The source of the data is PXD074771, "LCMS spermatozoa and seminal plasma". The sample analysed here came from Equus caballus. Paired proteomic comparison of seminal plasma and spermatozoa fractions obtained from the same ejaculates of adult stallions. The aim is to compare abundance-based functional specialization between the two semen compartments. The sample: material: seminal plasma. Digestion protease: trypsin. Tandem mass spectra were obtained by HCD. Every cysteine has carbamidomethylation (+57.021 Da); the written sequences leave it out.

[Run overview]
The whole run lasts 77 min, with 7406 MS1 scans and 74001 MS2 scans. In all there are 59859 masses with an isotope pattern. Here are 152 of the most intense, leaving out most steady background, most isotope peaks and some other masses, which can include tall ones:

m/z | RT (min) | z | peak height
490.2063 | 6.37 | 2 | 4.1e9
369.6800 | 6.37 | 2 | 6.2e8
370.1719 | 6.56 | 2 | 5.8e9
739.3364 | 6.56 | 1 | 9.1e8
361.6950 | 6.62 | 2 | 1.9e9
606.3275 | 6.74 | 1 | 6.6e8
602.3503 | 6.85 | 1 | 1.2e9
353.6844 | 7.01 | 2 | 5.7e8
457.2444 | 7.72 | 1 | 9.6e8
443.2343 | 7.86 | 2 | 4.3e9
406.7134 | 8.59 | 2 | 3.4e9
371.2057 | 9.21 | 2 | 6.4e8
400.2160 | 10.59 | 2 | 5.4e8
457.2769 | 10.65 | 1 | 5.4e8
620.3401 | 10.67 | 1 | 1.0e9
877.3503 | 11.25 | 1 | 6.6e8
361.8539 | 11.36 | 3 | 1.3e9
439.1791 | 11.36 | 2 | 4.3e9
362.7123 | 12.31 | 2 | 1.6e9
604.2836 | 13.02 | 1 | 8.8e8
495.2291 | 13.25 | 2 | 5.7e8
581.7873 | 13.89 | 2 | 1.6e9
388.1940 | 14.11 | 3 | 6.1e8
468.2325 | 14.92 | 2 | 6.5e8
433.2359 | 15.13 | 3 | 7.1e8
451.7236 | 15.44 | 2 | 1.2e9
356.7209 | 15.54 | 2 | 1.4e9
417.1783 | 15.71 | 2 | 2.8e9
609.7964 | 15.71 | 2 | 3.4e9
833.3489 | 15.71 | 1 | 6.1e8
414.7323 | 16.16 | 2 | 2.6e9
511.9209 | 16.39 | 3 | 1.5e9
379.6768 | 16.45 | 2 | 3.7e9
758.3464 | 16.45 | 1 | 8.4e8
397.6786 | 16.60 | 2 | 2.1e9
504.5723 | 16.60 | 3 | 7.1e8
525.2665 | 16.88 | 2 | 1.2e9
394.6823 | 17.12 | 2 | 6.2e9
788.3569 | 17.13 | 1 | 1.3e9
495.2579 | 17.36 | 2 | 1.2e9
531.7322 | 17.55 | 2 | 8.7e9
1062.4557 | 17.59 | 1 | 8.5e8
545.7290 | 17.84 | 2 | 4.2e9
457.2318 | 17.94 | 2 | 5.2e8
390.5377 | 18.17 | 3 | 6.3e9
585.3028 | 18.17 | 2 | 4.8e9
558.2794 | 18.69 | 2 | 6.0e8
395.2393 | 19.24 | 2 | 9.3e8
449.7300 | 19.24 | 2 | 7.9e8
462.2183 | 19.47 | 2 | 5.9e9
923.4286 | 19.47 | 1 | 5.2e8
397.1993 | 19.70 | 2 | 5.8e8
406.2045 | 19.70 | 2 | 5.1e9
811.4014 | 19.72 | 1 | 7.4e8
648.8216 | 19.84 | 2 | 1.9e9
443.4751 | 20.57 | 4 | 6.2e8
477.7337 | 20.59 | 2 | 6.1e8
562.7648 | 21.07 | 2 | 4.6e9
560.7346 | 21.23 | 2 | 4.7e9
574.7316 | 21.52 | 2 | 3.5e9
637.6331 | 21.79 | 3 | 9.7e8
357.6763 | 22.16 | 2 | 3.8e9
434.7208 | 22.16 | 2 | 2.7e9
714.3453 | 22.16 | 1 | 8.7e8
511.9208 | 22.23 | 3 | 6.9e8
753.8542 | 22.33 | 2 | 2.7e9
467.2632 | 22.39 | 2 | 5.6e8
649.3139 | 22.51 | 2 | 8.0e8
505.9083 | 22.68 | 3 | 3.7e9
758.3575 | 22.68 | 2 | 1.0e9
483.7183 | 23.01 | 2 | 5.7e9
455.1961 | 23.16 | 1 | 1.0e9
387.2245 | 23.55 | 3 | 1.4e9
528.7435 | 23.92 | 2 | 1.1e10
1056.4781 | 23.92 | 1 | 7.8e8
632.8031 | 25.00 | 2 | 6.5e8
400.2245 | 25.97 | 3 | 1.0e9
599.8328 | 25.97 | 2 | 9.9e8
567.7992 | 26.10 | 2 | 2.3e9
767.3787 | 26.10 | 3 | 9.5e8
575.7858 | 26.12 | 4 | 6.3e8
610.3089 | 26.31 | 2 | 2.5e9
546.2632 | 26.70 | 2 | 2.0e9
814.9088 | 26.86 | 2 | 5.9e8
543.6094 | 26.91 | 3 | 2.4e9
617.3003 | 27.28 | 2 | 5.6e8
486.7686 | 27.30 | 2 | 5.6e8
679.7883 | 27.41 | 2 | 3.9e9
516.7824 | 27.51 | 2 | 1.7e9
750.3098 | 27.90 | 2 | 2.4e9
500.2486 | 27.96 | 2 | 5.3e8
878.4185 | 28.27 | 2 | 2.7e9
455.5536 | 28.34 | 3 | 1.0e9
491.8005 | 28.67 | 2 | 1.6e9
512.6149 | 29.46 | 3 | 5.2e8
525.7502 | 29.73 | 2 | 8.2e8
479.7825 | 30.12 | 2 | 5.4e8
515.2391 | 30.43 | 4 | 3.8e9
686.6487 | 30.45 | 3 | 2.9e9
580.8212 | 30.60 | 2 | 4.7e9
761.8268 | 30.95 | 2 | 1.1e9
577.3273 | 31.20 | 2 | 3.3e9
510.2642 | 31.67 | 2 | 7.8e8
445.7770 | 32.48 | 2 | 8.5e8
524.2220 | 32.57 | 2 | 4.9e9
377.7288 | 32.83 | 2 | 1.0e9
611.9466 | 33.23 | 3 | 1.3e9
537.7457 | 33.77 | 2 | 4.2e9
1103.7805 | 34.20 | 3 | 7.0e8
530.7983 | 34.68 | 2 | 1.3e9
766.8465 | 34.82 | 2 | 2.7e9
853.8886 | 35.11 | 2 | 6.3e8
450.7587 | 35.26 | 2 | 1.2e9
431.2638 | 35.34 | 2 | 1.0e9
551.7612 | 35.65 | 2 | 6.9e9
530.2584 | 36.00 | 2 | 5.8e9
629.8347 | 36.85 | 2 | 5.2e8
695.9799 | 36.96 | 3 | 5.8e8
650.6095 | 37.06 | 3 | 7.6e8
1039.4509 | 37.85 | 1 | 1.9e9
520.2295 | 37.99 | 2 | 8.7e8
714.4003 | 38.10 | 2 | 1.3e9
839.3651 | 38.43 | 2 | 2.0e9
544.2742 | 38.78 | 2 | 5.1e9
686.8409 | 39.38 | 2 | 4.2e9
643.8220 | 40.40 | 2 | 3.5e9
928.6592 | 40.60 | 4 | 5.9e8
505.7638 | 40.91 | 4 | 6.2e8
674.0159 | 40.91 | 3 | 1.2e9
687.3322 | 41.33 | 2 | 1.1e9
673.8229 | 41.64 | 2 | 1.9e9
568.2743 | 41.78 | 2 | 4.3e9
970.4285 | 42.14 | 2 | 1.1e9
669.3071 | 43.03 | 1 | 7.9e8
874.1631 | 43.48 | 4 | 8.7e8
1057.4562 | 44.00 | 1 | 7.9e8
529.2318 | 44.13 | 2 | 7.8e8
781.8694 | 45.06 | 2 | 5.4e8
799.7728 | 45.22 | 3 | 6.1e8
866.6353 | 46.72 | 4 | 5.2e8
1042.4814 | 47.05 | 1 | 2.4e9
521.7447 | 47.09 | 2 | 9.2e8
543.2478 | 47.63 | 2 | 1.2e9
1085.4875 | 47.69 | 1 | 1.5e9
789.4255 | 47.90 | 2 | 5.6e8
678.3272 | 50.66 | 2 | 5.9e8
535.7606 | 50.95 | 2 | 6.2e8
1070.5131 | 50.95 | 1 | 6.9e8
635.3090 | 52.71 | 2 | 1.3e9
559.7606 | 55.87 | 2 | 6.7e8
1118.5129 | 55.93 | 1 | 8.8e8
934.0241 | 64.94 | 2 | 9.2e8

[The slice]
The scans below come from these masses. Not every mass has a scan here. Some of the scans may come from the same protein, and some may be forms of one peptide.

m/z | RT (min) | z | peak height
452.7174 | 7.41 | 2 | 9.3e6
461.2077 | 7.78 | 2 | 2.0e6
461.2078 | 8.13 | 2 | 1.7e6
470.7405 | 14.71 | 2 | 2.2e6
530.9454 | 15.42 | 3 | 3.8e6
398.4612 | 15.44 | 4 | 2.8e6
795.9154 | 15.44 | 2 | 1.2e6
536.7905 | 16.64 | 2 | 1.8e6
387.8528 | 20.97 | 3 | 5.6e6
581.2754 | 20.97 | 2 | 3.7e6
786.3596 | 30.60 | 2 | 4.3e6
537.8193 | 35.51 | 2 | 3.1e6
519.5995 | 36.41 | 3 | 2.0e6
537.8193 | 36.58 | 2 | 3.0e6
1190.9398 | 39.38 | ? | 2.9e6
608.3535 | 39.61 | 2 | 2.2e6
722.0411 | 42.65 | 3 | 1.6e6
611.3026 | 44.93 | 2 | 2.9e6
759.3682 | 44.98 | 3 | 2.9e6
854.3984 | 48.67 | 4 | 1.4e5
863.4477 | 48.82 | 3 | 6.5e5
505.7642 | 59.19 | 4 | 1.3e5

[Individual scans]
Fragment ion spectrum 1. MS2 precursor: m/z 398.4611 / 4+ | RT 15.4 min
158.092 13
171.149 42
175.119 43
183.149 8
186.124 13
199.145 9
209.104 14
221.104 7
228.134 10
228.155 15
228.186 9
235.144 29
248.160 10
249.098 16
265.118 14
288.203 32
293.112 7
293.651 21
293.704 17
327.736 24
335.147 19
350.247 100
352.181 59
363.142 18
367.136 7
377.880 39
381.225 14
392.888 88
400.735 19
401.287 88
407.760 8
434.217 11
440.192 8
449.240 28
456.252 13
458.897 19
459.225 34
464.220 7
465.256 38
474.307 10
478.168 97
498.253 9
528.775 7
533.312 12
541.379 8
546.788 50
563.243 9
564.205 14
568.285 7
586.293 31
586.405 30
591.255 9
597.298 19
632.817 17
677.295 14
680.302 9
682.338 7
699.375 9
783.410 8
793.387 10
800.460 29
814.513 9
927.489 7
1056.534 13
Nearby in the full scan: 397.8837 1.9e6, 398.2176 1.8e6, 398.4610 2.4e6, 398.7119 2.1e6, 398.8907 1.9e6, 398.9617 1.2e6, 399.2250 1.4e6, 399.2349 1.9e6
Candidate sequences:
#1 VVQAHEDIIHSSGAK | almost certain
Ion assignments: a2 at 171.149, b2 at 199.145, y6^2 at 293.651, y5 at 449.240, y10^2 at 528.775, y6-H2O at 568.285, y6 at 586.293, y11^2 at 597.298, y12^2 at 632.817, y7 at 699.375, y9 at 927.489, y10 at 1056.534

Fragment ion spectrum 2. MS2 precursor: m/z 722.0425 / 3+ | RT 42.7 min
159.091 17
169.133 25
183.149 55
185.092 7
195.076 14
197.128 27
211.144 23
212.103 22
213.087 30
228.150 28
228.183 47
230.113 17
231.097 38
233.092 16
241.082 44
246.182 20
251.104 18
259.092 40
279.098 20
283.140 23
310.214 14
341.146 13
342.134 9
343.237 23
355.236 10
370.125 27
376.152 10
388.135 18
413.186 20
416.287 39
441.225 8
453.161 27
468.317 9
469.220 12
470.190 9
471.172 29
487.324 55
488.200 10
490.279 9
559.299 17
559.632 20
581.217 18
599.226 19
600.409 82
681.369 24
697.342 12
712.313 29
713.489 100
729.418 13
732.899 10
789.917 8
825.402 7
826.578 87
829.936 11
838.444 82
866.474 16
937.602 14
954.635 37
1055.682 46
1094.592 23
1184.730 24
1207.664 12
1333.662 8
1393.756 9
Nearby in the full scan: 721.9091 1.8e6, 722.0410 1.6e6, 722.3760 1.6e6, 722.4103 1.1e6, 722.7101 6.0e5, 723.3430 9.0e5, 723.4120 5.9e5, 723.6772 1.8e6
Candidate sequences:
#1 YDPLPNAWIDLHDVTAPVK | almost certain
Ion assignments: immonium W at 159.091, y2 at 246.182, a2 at 251.104, b2 at 279.098, y3 at 343.237, b3 at 376.152, y9^2 at 490.279, y7 at 729.418, y13^2 at 732.899, y14^2 at 789.917, b14^2 at 825.402, y15-NH3^2 at 829.936, y15^2 at 838.444, y8 at 866.474, y10 at 1094.592, y11 at 1207.664, y12 at 1393.756

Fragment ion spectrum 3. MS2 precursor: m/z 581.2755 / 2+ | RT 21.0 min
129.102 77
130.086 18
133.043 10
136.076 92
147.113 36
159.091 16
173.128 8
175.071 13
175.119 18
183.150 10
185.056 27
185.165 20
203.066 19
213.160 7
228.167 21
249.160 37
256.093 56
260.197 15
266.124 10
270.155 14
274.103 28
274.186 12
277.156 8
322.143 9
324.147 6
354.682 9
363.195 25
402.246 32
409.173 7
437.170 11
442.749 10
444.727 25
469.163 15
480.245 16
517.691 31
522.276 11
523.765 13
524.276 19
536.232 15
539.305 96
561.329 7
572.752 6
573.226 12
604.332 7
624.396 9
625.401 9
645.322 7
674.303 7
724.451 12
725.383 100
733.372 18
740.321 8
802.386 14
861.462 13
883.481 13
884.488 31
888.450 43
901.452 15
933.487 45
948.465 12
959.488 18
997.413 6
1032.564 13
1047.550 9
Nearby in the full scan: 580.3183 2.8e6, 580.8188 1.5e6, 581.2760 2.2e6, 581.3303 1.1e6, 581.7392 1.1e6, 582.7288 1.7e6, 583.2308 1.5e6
Candidate sequences:
#1 DSAYWHQVR | almost certain
Ion assignments: immonium Y at 136.076, immonium W at 159.091, a2 at 175.071, y1 at 175.119, b2-H2O at 185.056, b2 at 203.066, b3-H2O at 256.093, int HQ at 266.124, y4^2 at 270.155, b3 at 274.103, y2 at 274.186, int WH at 324.147, y5-NH3^2 at 354.682, y5^2 at 363.195, y3 at 402.246, a4 at 409.173, b4 at 437.170, y6^2 at 444.727, y7^2 at 480.245, y4-NH3 at 522.276, y8^2 at 523.765, y4 at 539.305, y5 at 725.383, y6 at 888.450, y7 at 959.488

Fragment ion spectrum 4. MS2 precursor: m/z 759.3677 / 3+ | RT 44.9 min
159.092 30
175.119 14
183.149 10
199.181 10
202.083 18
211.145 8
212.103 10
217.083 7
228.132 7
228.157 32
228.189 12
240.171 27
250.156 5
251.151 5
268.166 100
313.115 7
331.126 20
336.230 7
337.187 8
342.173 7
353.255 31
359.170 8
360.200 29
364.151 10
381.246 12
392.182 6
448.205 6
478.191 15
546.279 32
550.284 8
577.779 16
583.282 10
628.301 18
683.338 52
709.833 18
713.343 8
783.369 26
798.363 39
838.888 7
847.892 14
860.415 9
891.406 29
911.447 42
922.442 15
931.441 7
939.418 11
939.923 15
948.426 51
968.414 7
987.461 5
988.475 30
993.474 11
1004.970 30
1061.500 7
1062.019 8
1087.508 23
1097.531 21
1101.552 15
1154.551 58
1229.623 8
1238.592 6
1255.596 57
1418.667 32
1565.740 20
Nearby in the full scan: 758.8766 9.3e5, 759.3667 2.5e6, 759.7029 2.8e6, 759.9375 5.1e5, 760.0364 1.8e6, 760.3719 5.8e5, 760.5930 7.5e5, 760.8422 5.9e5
Candidate sequences:
#1 GPLINSEFYTGWLDHWGQR | almost certain
Ion assignments: immonium W at 159.092, y1 at 175.119, int PL-CO at 183.149, int NS at 202.083, int PL at 211.145, int SE at 217.083, a3 at 240.171, b3-H2O at 250.156, b3 at 268.166, int NSE-H2O at 313.115, int NSE at 331.126, y5^2 at 342.173, a4 at 353.255, y3 at 360.200, int SEF at 364.151, b4 at 381.246, int NSEF at 478.191, y4 at 546.279, y9^2 at 577.779, y10^2 at 628.301, y5 at 683.338, y11^2 at 709.833, y12^2 at 783.369, y6 at 798.363, y13-H2O^2 at 838.888, y13^2 at 847.892, y14^2 at 891.406, y7 at 911.447, y15-H2O^2 at 939.418, y15-NH3^2 at 939.923, y15^2 at 948.426, b17^2 at 987.461, y16^2 at 1004.970, y8 at 1097.531, y9 at 1154.551, y10 at 1255.596, y11 at 1418.667, y12 at 1565.740
Probably co-isolated: WTQLGAFYPFMR/2 at m/z 758.87, with y4 at 550.284, y5 at 713.343, y6 at 860.415, y8 at 988.475, y9 at 1101.552, y10 at 1229.623

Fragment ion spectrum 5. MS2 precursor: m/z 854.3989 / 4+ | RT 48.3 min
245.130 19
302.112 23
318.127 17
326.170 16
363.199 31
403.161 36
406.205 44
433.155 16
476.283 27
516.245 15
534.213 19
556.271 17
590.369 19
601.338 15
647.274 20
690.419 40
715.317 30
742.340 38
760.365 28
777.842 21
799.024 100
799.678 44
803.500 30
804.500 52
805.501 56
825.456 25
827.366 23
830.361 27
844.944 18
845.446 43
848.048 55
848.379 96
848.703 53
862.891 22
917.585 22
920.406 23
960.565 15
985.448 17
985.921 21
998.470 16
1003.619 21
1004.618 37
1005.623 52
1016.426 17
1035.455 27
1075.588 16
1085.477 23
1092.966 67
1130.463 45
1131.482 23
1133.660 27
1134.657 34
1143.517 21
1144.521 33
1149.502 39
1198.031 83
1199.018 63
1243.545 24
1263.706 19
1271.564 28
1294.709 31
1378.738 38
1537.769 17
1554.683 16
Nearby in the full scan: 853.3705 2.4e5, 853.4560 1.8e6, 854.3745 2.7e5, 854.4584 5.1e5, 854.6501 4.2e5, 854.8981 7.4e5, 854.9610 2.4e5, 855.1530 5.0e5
Candidate sequences:
#1 ILTDWMIFPLDTEDAVSSHLGGWDGHDSGSR | almost certain
Ion assignments: int PLD at 326.170, int TDW at 403.161, y4 at 406.205, int DWM at 433.155, int LTDW at 516.245, y7 at 715.317, b6 at 760.365, y15^2 at 777.842, y23^3 at 799.024, y16^2 at 827.366, y24^3 at 848.048, y24^3 iso1 at 848.379, y17^2 at 862.891, y18^2 at 920.406, y9 at 1016.426, y20^2 at 1035.455, y21^2 at 1092.966, y11 at 1130.463, y22^2 at 1149.502, y23^2 at 1198.031, y12 at 1243.545, y24^2 at 1271.564, y15 at 1554.683
Probably co-isolated: GLGTDEESILTLLTSR/2 at m/z 852.95, with y3 at 363.199, y4 at 476.283, y6 at 690.419, y7 at 803.500, y9 at 1003.619

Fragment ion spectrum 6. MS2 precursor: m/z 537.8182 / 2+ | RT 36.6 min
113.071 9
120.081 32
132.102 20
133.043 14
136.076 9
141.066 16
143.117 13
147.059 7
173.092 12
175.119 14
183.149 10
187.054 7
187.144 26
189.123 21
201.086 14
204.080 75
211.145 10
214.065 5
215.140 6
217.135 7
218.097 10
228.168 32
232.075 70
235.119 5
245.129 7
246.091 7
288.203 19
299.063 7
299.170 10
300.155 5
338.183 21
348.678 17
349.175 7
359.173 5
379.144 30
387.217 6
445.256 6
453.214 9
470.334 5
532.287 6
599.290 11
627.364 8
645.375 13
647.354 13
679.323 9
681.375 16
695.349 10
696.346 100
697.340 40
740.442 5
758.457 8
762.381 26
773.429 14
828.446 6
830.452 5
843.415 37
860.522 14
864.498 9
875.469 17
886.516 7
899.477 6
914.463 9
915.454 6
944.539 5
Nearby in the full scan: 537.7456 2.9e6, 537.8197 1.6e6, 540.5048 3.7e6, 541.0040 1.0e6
Candidate sequences:
#1 LPPHLSIQGL | highly likely
Ion assignments: y1 at 132.102, a2 at 183.149, y2 at 189.123, b2 at 211.145, y3-H2O at 299.170, y3-NH3 at 300.155, b4 at 445.256, b6-H2O at 627.364, b6 at 645.375, b7-H2O at 740.442, b7 at 758.457, y8 at 864.498, b8 at 886.516

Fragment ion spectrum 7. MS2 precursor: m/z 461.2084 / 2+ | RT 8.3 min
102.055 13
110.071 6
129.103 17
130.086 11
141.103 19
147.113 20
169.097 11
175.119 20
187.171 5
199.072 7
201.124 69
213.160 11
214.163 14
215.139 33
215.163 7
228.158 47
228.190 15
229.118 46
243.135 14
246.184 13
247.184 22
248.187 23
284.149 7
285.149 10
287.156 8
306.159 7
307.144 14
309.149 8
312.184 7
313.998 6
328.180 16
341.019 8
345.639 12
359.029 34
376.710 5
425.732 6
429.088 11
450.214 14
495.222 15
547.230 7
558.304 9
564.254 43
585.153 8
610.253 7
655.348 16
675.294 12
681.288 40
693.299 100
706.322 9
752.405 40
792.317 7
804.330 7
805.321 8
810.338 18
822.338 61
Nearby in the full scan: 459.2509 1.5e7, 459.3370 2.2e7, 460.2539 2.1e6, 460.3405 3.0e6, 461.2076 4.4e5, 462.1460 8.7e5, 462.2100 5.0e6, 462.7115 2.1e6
Candidate sequences:
#1 VEENGSMR | almost certain
Ion assignments: immonium E at 102.055, y1 at 175.119, a2 at 201.124, b2 at 229.118, y2 at 306.159, y4 at 450.214, y5-NH3 at 547.230, y5 at 564.254, y6-H2O at 675.294, y6 at 693.299, y7-H2O at 804.330, y7-NH3 at 805.321, y7 at 822.338

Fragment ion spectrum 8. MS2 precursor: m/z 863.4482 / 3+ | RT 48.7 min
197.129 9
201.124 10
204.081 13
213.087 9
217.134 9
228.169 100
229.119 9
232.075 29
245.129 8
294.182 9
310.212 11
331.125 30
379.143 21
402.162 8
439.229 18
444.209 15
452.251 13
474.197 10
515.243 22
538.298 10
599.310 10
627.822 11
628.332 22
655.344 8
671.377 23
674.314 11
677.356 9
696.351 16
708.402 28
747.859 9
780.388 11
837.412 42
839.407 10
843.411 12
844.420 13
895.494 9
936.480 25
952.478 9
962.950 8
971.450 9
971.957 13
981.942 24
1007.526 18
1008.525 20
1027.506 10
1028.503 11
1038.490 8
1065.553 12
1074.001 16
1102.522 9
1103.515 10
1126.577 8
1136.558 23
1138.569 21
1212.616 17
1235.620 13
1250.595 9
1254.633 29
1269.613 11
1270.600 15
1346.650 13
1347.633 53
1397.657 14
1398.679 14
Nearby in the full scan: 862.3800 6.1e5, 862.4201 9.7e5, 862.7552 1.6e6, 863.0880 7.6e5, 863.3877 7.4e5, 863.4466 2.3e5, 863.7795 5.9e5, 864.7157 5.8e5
Candidate sequences:
#1 PVLPYTPGSDVAGVVEAVGDNVSAFK | almost certain
Ion assignments: b2 at 197.129, y2 at 294.182, b3 at 310.212, y4 at 452.251, b6 at 671.377, y7 at 780.388, y8 at 837.412, y9 at 936.480, y10 at 1007.526, y10 iso1 at 1008.525, b10 at 1027.506, b10 iso1 at 1028.503, b11 at 1126.577, y11 at 1136.558, y12 at 1235.620, b13 at 1254.633

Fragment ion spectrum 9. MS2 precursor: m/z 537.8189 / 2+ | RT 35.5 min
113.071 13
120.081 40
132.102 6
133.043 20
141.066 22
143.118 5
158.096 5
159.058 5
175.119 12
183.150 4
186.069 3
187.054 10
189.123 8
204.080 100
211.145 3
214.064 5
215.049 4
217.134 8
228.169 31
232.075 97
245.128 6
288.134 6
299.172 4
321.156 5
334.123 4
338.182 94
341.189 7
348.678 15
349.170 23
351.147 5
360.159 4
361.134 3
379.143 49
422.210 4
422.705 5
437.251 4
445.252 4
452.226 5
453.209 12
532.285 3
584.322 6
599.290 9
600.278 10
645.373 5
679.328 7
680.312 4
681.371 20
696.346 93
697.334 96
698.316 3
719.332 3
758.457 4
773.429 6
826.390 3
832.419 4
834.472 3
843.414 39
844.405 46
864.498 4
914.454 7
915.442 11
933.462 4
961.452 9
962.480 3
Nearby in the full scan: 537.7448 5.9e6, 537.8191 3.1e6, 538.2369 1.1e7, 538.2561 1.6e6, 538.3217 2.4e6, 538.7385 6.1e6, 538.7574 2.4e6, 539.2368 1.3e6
The same precursor as scan 6. The peaks in common include scan 6's b2, b4, b6, b7, y1, y2 and y8.
Candidate sequences:
#1 LPPHLSIQGL | highly likely
Ion assignments: y1 at 132.102, a2 at 183.150, y2 at 189.123, b2 at 211.145, y3-H2O at 299.172, b4 at 445.252, b6 at 645.373, b7 at 758.457, y8 at 864.498
Probably co-isolated: CAFPFNYR/2 at m/z 537.75, with y1 at 175.119, b2 at 232.075, y2 at 338.182, b3 at 379.143, y3 at 452.226, y5 at 696.346, y6 at 843.414, y7 at 914.454

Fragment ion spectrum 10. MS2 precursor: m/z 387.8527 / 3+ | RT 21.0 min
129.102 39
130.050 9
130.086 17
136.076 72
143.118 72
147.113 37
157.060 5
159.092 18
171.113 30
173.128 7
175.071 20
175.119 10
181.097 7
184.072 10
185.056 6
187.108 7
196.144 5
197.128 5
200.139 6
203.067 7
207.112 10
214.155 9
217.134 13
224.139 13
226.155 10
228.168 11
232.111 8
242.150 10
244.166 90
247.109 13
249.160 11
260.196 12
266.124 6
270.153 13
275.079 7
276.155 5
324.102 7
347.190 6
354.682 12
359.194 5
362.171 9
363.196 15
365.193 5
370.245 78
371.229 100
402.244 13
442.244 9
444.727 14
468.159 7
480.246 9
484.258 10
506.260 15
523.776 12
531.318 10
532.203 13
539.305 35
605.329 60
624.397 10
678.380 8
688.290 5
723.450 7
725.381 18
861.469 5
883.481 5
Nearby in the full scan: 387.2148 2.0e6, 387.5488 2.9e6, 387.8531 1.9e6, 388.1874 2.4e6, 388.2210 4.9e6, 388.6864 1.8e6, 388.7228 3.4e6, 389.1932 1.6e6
Same neutral mass as scan 3, at another charge and at about the same time. The peaks in common include that scan's y1, y3, y4, y4^2, y5, y5^2, y6^2 and y7^2.
Candidate sequences:
#1 DSAYWHQVR | almost certain
Ion assignments: immonium Y at 136.076, immonium W at 159.092, a2 at 175.071, y1 at 175.119, b2-H2O at 185.056, b2 at 203.067, y4^2 at 270.153, y5-NH3^2 at 354.682, y5^2 at 363.196, int HQV at 365.193, y3 at 402.244, y6^2 at 444.727, y7^2 at 480.246, y4 at 539.305, y5 at 725.381

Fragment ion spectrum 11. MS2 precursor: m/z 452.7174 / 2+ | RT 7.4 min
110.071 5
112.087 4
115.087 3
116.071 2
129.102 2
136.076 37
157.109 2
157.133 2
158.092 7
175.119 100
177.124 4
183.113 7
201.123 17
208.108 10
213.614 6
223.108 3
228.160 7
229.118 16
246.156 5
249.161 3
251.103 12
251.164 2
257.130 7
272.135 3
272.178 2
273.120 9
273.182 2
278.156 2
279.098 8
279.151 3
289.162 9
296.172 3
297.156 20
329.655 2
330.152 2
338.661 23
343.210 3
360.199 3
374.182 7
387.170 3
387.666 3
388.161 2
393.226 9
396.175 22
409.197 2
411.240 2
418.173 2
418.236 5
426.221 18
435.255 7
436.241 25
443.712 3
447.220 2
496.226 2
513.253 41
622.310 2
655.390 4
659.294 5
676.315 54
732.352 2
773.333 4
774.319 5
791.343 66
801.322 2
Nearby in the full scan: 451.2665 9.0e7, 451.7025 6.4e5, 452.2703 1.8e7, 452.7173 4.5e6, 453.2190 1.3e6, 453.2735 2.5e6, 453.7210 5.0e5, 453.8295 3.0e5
Candidate sequences:
#1 IDYSHNR | almost certain
Ion assignments: immonium H at 110.071, immonium R-NH3 at 112.087, immonium Y at 136.076, y1-H2O at 157.109, y1-NH3 at 158.092, y1 at 175.119, a2 at 201.123, int YS-CO at 223.108, b2 at 229.118, int YS at 251.103, y4^2 at 257.130, y2-NH3 at 272.135, int DY at 279.098, y2 at 289.162, y5-H2O^2 at 329.655, y5-NH3^2 at 330.152, y5^2 at 338.661, y6-H2O^2 at 387.170, y6-NH3^2 at 387.666, int YSH at 388.161, y6^2 at 396.175, y3-NH3 at 409.197, y3 at 426.221, parent-H2O^2 at 443.712, y4-NH3 at 496.226, y4 at 513.253, y5-NH3 at 659.294, y5 at 676.315, y6-H2O at 773.333, y6-NH3 at 774.319, y6 at 791.343

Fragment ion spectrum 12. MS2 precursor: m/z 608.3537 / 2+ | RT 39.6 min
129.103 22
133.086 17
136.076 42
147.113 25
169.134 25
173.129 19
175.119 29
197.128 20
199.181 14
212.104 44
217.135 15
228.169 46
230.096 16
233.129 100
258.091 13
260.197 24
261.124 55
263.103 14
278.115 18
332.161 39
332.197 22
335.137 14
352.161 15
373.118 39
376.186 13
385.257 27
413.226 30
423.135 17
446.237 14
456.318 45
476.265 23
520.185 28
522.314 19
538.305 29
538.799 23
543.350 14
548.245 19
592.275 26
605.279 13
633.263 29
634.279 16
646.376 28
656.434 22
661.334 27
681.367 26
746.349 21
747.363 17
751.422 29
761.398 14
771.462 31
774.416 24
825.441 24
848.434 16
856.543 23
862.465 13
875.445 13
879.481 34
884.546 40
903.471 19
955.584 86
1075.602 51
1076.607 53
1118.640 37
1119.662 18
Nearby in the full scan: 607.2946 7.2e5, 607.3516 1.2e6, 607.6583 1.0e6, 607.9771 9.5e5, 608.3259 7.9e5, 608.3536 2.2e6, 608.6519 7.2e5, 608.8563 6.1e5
Candidate sequences:
#1 PYALDLSPVLK | almost certain
Ion assignments: y1-H2O at 129.103, immonium Y at 136.076, y1 at 147.113, a2 at 233.129, y2 at 260.197, b2 at 261.124, b3 at 332.161, y4 at 456.318, y5 at 543.350, y6 at 656.434, y7 at 771.462, y8 at 884.546, y9 at 955.584, y10 at 1118.640

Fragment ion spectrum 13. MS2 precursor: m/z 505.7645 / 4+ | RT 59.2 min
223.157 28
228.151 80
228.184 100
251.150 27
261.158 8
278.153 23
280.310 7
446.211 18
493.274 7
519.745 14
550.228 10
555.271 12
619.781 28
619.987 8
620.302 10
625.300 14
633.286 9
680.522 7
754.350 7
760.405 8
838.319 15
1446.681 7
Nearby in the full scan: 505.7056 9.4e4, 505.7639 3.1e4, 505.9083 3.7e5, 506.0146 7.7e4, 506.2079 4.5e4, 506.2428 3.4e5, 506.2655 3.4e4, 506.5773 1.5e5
Candidate sequences: none found

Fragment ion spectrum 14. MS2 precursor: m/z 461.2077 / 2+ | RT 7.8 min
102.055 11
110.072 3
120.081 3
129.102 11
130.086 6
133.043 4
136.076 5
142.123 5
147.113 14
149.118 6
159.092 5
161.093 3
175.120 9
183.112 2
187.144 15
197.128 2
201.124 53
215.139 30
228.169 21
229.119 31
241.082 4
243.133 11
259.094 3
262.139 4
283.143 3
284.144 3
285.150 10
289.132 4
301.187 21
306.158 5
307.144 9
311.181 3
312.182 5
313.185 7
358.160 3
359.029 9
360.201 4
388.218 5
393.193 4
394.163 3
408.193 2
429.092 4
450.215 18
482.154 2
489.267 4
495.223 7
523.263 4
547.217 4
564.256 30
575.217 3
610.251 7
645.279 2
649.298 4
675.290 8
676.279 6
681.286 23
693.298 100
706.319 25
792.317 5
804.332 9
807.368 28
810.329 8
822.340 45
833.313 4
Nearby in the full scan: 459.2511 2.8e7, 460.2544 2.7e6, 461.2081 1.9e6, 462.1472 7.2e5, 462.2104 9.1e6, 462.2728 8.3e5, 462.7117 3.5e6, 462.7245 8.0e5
The same precursor as scan 7. The peaks in common include scan 7's b2, y1, y2, y4, y5, y6 and y7.
Candidate sequences:
#1 VEENGSMR | almost certain
Ion assignments: immonium E at 102.055, y1 at 175.120, a2 at 201.124, b2 at 229.119, int EE-H2O at 241.082, int EE at 259.094, y2-NH3 at 289.132, y2 at 306.158, b3 at 358.160, y3 at 393.193, y4 at 450.215, y5 at 564.256, y6-H2O at 675.290, y6-NH3 at 676.279, y6 at 693.298, y7-H2O at 804.332, y7 at 822.340
Probably co-isolated: ITGCTSPGK/2 at m/z 460.73, with y1 at 147.113, b2 at 215.139, y3 at 301.187, y4 at 388.218, y5 at 489.267, y6 at 649.298, y7 at 706.319, y8 at 807.368

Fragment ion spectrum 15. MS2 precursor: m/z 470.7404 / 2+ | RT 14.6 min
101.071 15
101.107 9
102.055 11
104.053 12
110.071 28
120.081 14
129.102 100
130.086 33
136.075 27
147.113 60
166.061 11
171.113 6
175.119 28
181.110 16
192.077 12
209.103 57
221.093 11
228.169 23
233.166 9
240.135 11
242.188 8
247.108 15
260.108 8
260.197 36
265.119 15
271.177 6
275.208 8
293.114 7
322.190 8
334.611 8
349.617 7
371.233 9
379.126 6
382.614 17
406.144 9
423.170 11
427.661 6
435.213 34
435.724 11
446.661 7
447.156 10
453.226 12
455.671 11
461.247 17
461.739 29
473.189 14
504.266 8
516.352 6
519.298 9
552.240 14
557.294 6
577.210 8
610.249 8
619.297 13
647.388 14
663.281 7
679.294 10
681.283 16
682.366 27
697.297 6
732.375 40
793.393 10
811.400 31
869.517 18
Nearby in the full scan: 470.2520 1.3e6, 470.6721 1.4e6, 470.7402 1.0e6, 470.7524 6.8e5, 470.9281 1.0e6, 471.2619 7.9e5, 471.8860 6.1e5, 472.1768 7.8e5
Candidate sequences:
#1 AHLDDEIK | almost certain
Ion assignments: immonium K at 101.107, immonium E at 102.055, immonium H at 110.071, y1-H2O at 129.102, y1-NH3 at 130.086, y1 at 147.113, a2 at 181.110, b2 at 209.103, y2-H2O at 242.188, y2 at 260.197, b3 at 322.190, parent-H2O^2 at 461.739, int LDDE at 473.189, y4 at 504.266, b5 at 552.240, y5 at 619.297, b6 at 681.283, y6 at 732.375

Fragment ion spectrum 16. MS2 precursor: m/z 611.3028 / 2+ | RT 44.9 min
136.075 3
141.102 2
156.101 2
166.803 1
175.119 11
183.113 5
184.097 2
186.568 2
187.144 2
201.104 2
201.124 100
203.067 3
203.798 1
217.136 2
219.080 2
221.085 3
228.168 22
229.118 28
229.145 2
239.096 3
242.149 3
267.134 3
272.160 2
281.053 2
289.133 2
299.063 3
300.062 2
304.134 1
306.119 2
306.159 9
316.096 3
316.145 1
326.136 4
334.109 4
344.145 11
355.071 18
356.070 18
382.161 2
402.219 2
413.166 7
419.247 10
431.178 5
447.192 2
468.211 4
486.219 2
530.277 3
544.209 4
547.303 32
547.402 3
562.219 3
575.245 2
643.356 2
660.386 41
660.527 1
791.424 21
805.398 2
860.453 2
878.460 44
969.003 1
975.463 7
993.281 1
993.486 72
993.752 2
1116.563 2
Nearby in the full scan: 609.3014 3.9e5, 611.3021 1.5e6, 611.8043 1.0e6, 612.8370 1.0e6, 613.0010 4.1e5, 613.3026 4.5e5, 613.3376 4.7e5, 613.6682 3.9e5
Candidate sequences:
#1 DLDSMIQLMR | almost certain
Ion assignments: y1 at 175.119, a2 at 201.124, int DS at 203.067, int SM at 219.080, b2 at 229.118, int IQ at 242.149, y2-NH3 at 289.133, y2 at 306.159, int DSM-H2O at 316.096, b3-H2O at 326.136, int DSM at 334.109, b3 at 344.145, y3-NH3 at 402.219, b4-H2O at 413.166, y3 at 419.247, b4 at 431.178, int LDSM at 447.192, y4-NH3 at 530.277, b5-H2O at 544.209, y4 at 547.303, b5 at 562.219, y5-NH3 at 643.356, y5 at 660.386, y6 at 791.424, y7-H2O at 860.453, y7 at 878.460, y8 at 993.486

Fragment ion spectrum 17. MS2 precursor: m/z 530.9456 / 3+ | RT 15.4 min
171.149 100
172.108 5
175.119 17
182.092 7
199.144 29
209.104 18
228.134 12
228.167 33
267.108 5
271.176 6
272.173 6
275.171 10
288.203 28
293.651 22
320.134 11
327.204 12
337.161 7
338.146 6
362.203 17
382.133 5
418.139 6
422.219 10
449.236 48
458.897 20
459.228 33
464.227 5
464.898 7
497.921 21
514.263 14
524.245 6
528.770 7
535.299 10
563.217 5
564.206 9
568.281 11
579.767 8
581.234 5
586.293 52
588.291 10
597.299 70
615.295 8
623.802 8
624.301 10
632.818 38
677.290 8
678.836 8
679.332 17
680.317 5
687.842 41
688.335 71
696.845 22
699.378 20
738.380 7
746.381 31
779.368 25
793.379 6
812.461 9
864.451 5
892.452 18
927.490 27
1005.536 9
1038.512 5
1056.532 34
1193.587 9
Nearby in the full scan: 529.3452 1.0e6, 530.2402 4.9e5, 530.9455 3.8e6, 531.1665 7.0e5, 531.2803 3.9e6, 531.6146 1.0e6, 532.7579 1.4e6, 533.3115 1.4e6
The same neutral mass as scan 1, at another charge and at about the same time. Shared peaks include scan 1's y6, y6^2, y7, y9, y10, y10^2, y11^2 and y12^2.
Candidate sequences:
#1 VVQAHEDIIHSSGAK | almost certain
Ion assignments: a2 at 171.149, b2 at 199.144, int AH at 209.104, int VQ at 228.134, int HE at 267.108, y3 at 275.171, y6^2 at 293.651, int AHE-H2O at 320.134, b3 at 327.204, int QAH at 337.161, int AHE at 338.146, y4 at 362.203, int HED at 382.133, y5 at 449.236, y13^3 at 464.898, y14^3 at 497.921, y10^2 at 528.770, b5 at 535.299, y6-H2O at 568.281, y6 at 586.293, y11-H2O^2 at 588.291, y11^2 at 597.299, y12-NH3^2 at 624.301, y12^2 at 632.818, b13-NH3^2 at 678.836, y13-H2O^2 at 687.842, y13-NH3^2 at 688.335, y13^2 at 696.845, y7 at 699.378, y14^2 at 746.381, b7 at 779.368, y8 at 812.461, a8 at 864.451, b8 at 892.452, y9 at 927.490, b9 at 1005.536, y10-H2O at 1038.512, y10 at 1056.532, y11 at 1193.587

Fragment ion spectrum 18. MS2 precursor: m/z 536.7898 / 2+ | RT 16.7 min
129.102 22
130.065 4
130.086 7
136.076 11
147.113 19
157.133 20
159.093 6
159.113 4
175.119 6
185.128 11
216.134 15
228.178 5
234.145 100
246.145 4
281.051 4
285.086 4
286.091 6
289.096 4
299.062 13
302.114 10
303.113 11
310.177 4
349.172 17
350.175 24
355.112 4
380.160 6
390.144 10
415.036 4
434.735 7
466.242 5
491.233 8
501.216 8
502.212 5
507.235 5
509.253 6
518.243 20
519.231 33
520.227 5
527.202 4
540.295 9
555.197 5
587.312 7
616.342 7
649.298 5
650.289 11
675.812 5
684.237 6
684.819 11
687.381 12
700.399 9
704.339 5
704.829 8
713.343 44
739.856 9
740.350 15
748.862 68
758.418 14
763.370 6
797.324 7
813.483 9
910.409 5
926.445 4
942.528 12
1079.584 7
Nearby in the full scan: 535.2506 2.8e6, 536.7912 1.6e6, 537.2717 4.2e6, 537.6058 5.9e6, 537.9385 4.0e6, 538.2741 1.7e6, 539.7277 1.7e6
Candidate sequences:
#1 VSQAAAELQR | more likely than not
Ion assignments: a2 at 159.113, y1 at 175.119, y8-H2O^2 at 434.735, y5 at 616.342, y6 at 687.381, y7 at 758.418

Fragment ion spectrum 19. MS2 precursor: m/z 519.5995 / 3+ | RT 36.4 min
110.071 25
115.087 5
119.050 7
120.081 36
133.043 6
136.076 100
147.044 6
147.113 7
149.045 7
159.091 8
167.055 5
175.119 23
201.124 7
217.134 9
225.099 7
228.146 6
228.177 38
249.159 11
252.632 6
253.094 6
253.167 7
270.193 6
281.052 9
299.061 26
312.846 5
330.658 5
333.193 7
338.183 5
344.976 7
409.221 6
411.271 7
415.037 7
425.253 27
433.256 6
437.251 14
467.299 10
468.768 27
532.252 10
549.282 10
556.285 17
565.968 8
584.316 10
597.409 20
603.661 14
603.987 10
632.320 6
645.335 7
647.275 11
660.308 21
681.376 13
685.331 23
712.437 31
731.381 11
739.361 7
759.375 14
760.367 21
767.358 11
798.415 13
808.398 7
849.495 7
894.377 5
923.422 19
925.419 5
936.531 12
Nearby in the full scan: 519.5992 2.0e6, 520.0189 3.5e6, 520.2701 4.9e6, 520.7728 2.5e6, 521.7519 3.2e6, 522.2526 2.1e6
Candidate sequences:
#1 DRPYQVLEFYAR | almost certain
Ion assignments: immonium F at 120.081, immonium Y at 136.076, y1 at 175.119, y2-H2O at 228.146, b5^2 at 330.658, y3 at 409.221, b4 at 532.252, y4 at 556.285, a5 at 632.320, b5 at 660.308, y5 at 685.331, a6 at 731.381, b6 at 759.375, y6 at 798.415

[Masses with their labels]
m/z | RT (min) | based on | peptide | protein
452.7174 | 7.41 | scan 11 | IDYSHNR | GLB1
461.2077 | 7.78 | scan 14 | VEENGSMR | Lipocalin/cytosolic fatty-acid binding domain-containing protein (A0A3Q2I444)
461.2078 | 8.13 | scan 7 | VEENGSMR | Lipocalin/cytosolic fatty-acid binding domain-containing protein (A0A3Q2I444)
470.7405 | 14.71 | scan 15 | AHLDDEIK | GALNT8
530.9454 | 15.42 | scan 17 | VVQAHEDIIHSSGAK | CRYZ
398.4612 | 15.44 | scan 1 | VVQAHEDIIHSSGAK | CRYZ
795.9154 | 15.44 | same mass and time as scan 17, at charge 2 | VVQAHEDIIHSSGAK | CRYZ
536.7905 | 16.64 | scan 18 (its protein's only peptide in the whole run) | VSQAAAELQR (uncertain) | GNG10, if the peptide is right (rests on one peptide)
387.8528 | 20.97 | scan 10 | DSAYWHQVR | PLBD2
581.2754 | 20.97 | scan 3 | DSAYWHQVR | PLBD2
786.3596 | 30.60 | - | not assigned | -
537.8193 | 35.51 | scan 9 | LPPHLSIQGL | GLB1
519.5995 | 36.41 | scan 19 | DRPYQVLEFYAR | Lipocalin/cytosolic fatty-acid binding domain-containing protein (A0A3Q2I444)
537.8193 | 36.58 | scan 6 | LPPHLSIQGL | GLB1
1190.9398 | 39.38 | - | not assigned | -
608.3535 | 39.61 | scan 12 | PYALDLSPVLK | GALNT8
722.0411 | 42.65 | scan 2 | YDPLPNAWIDLHDVTAPVK | GALNT8
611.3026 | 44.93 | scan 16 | DLDSMIQLMR | PLBD2
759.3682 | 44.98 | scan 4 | GPLINSEFYTGWLDHWGQR | GLB1
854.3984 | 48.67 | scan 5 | ILTDWMIFPLDTEDAVSSHLGGWDGHDSGSR | GLB1
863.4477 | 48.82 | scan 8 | PVLPYTPGSDVAGVVEAVGDNVSAFK | CRYZ
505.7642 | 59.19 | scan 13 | not assigned | -

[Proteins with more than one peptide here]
- Scans 1, 8 and 17: 2 peptides of Quinone oxidoreductase (CRYZ, F6WB51). These scans cover residues 63-88 and 308-322 of its 329 residues.
- Scans 2, 12 and 15: 3 peptides of Polypeptide N-acetylgalactosaminyltransferase (GALNT8, A0A9L0SIQ0). These scans cover residues 230-237, 335-353 and 416-426 of its 634 residues.
- Scans 3, 10 and 16: 2 peptides of Phospholipase B-like (PLBD2, F6X085). These scans cover residues 187-195 and 483-492 of its 601 residues.
- Scans 4, 5, 6, 9 and 11: 4 peptides of Beta-galactosidase (GLB1, A0A3Q2ID54). These scans cover residues 33-39, 261-279, 517-547 and 665-674 of its 674 residues.
- Scans 7, 14 and 19: 2 peptides of Lipocalin/cytosolic fatty-acid binding domain-containing protein (A0A3Q2I444). These scans cover residues 57-64 and 137-148 of its 194 residues.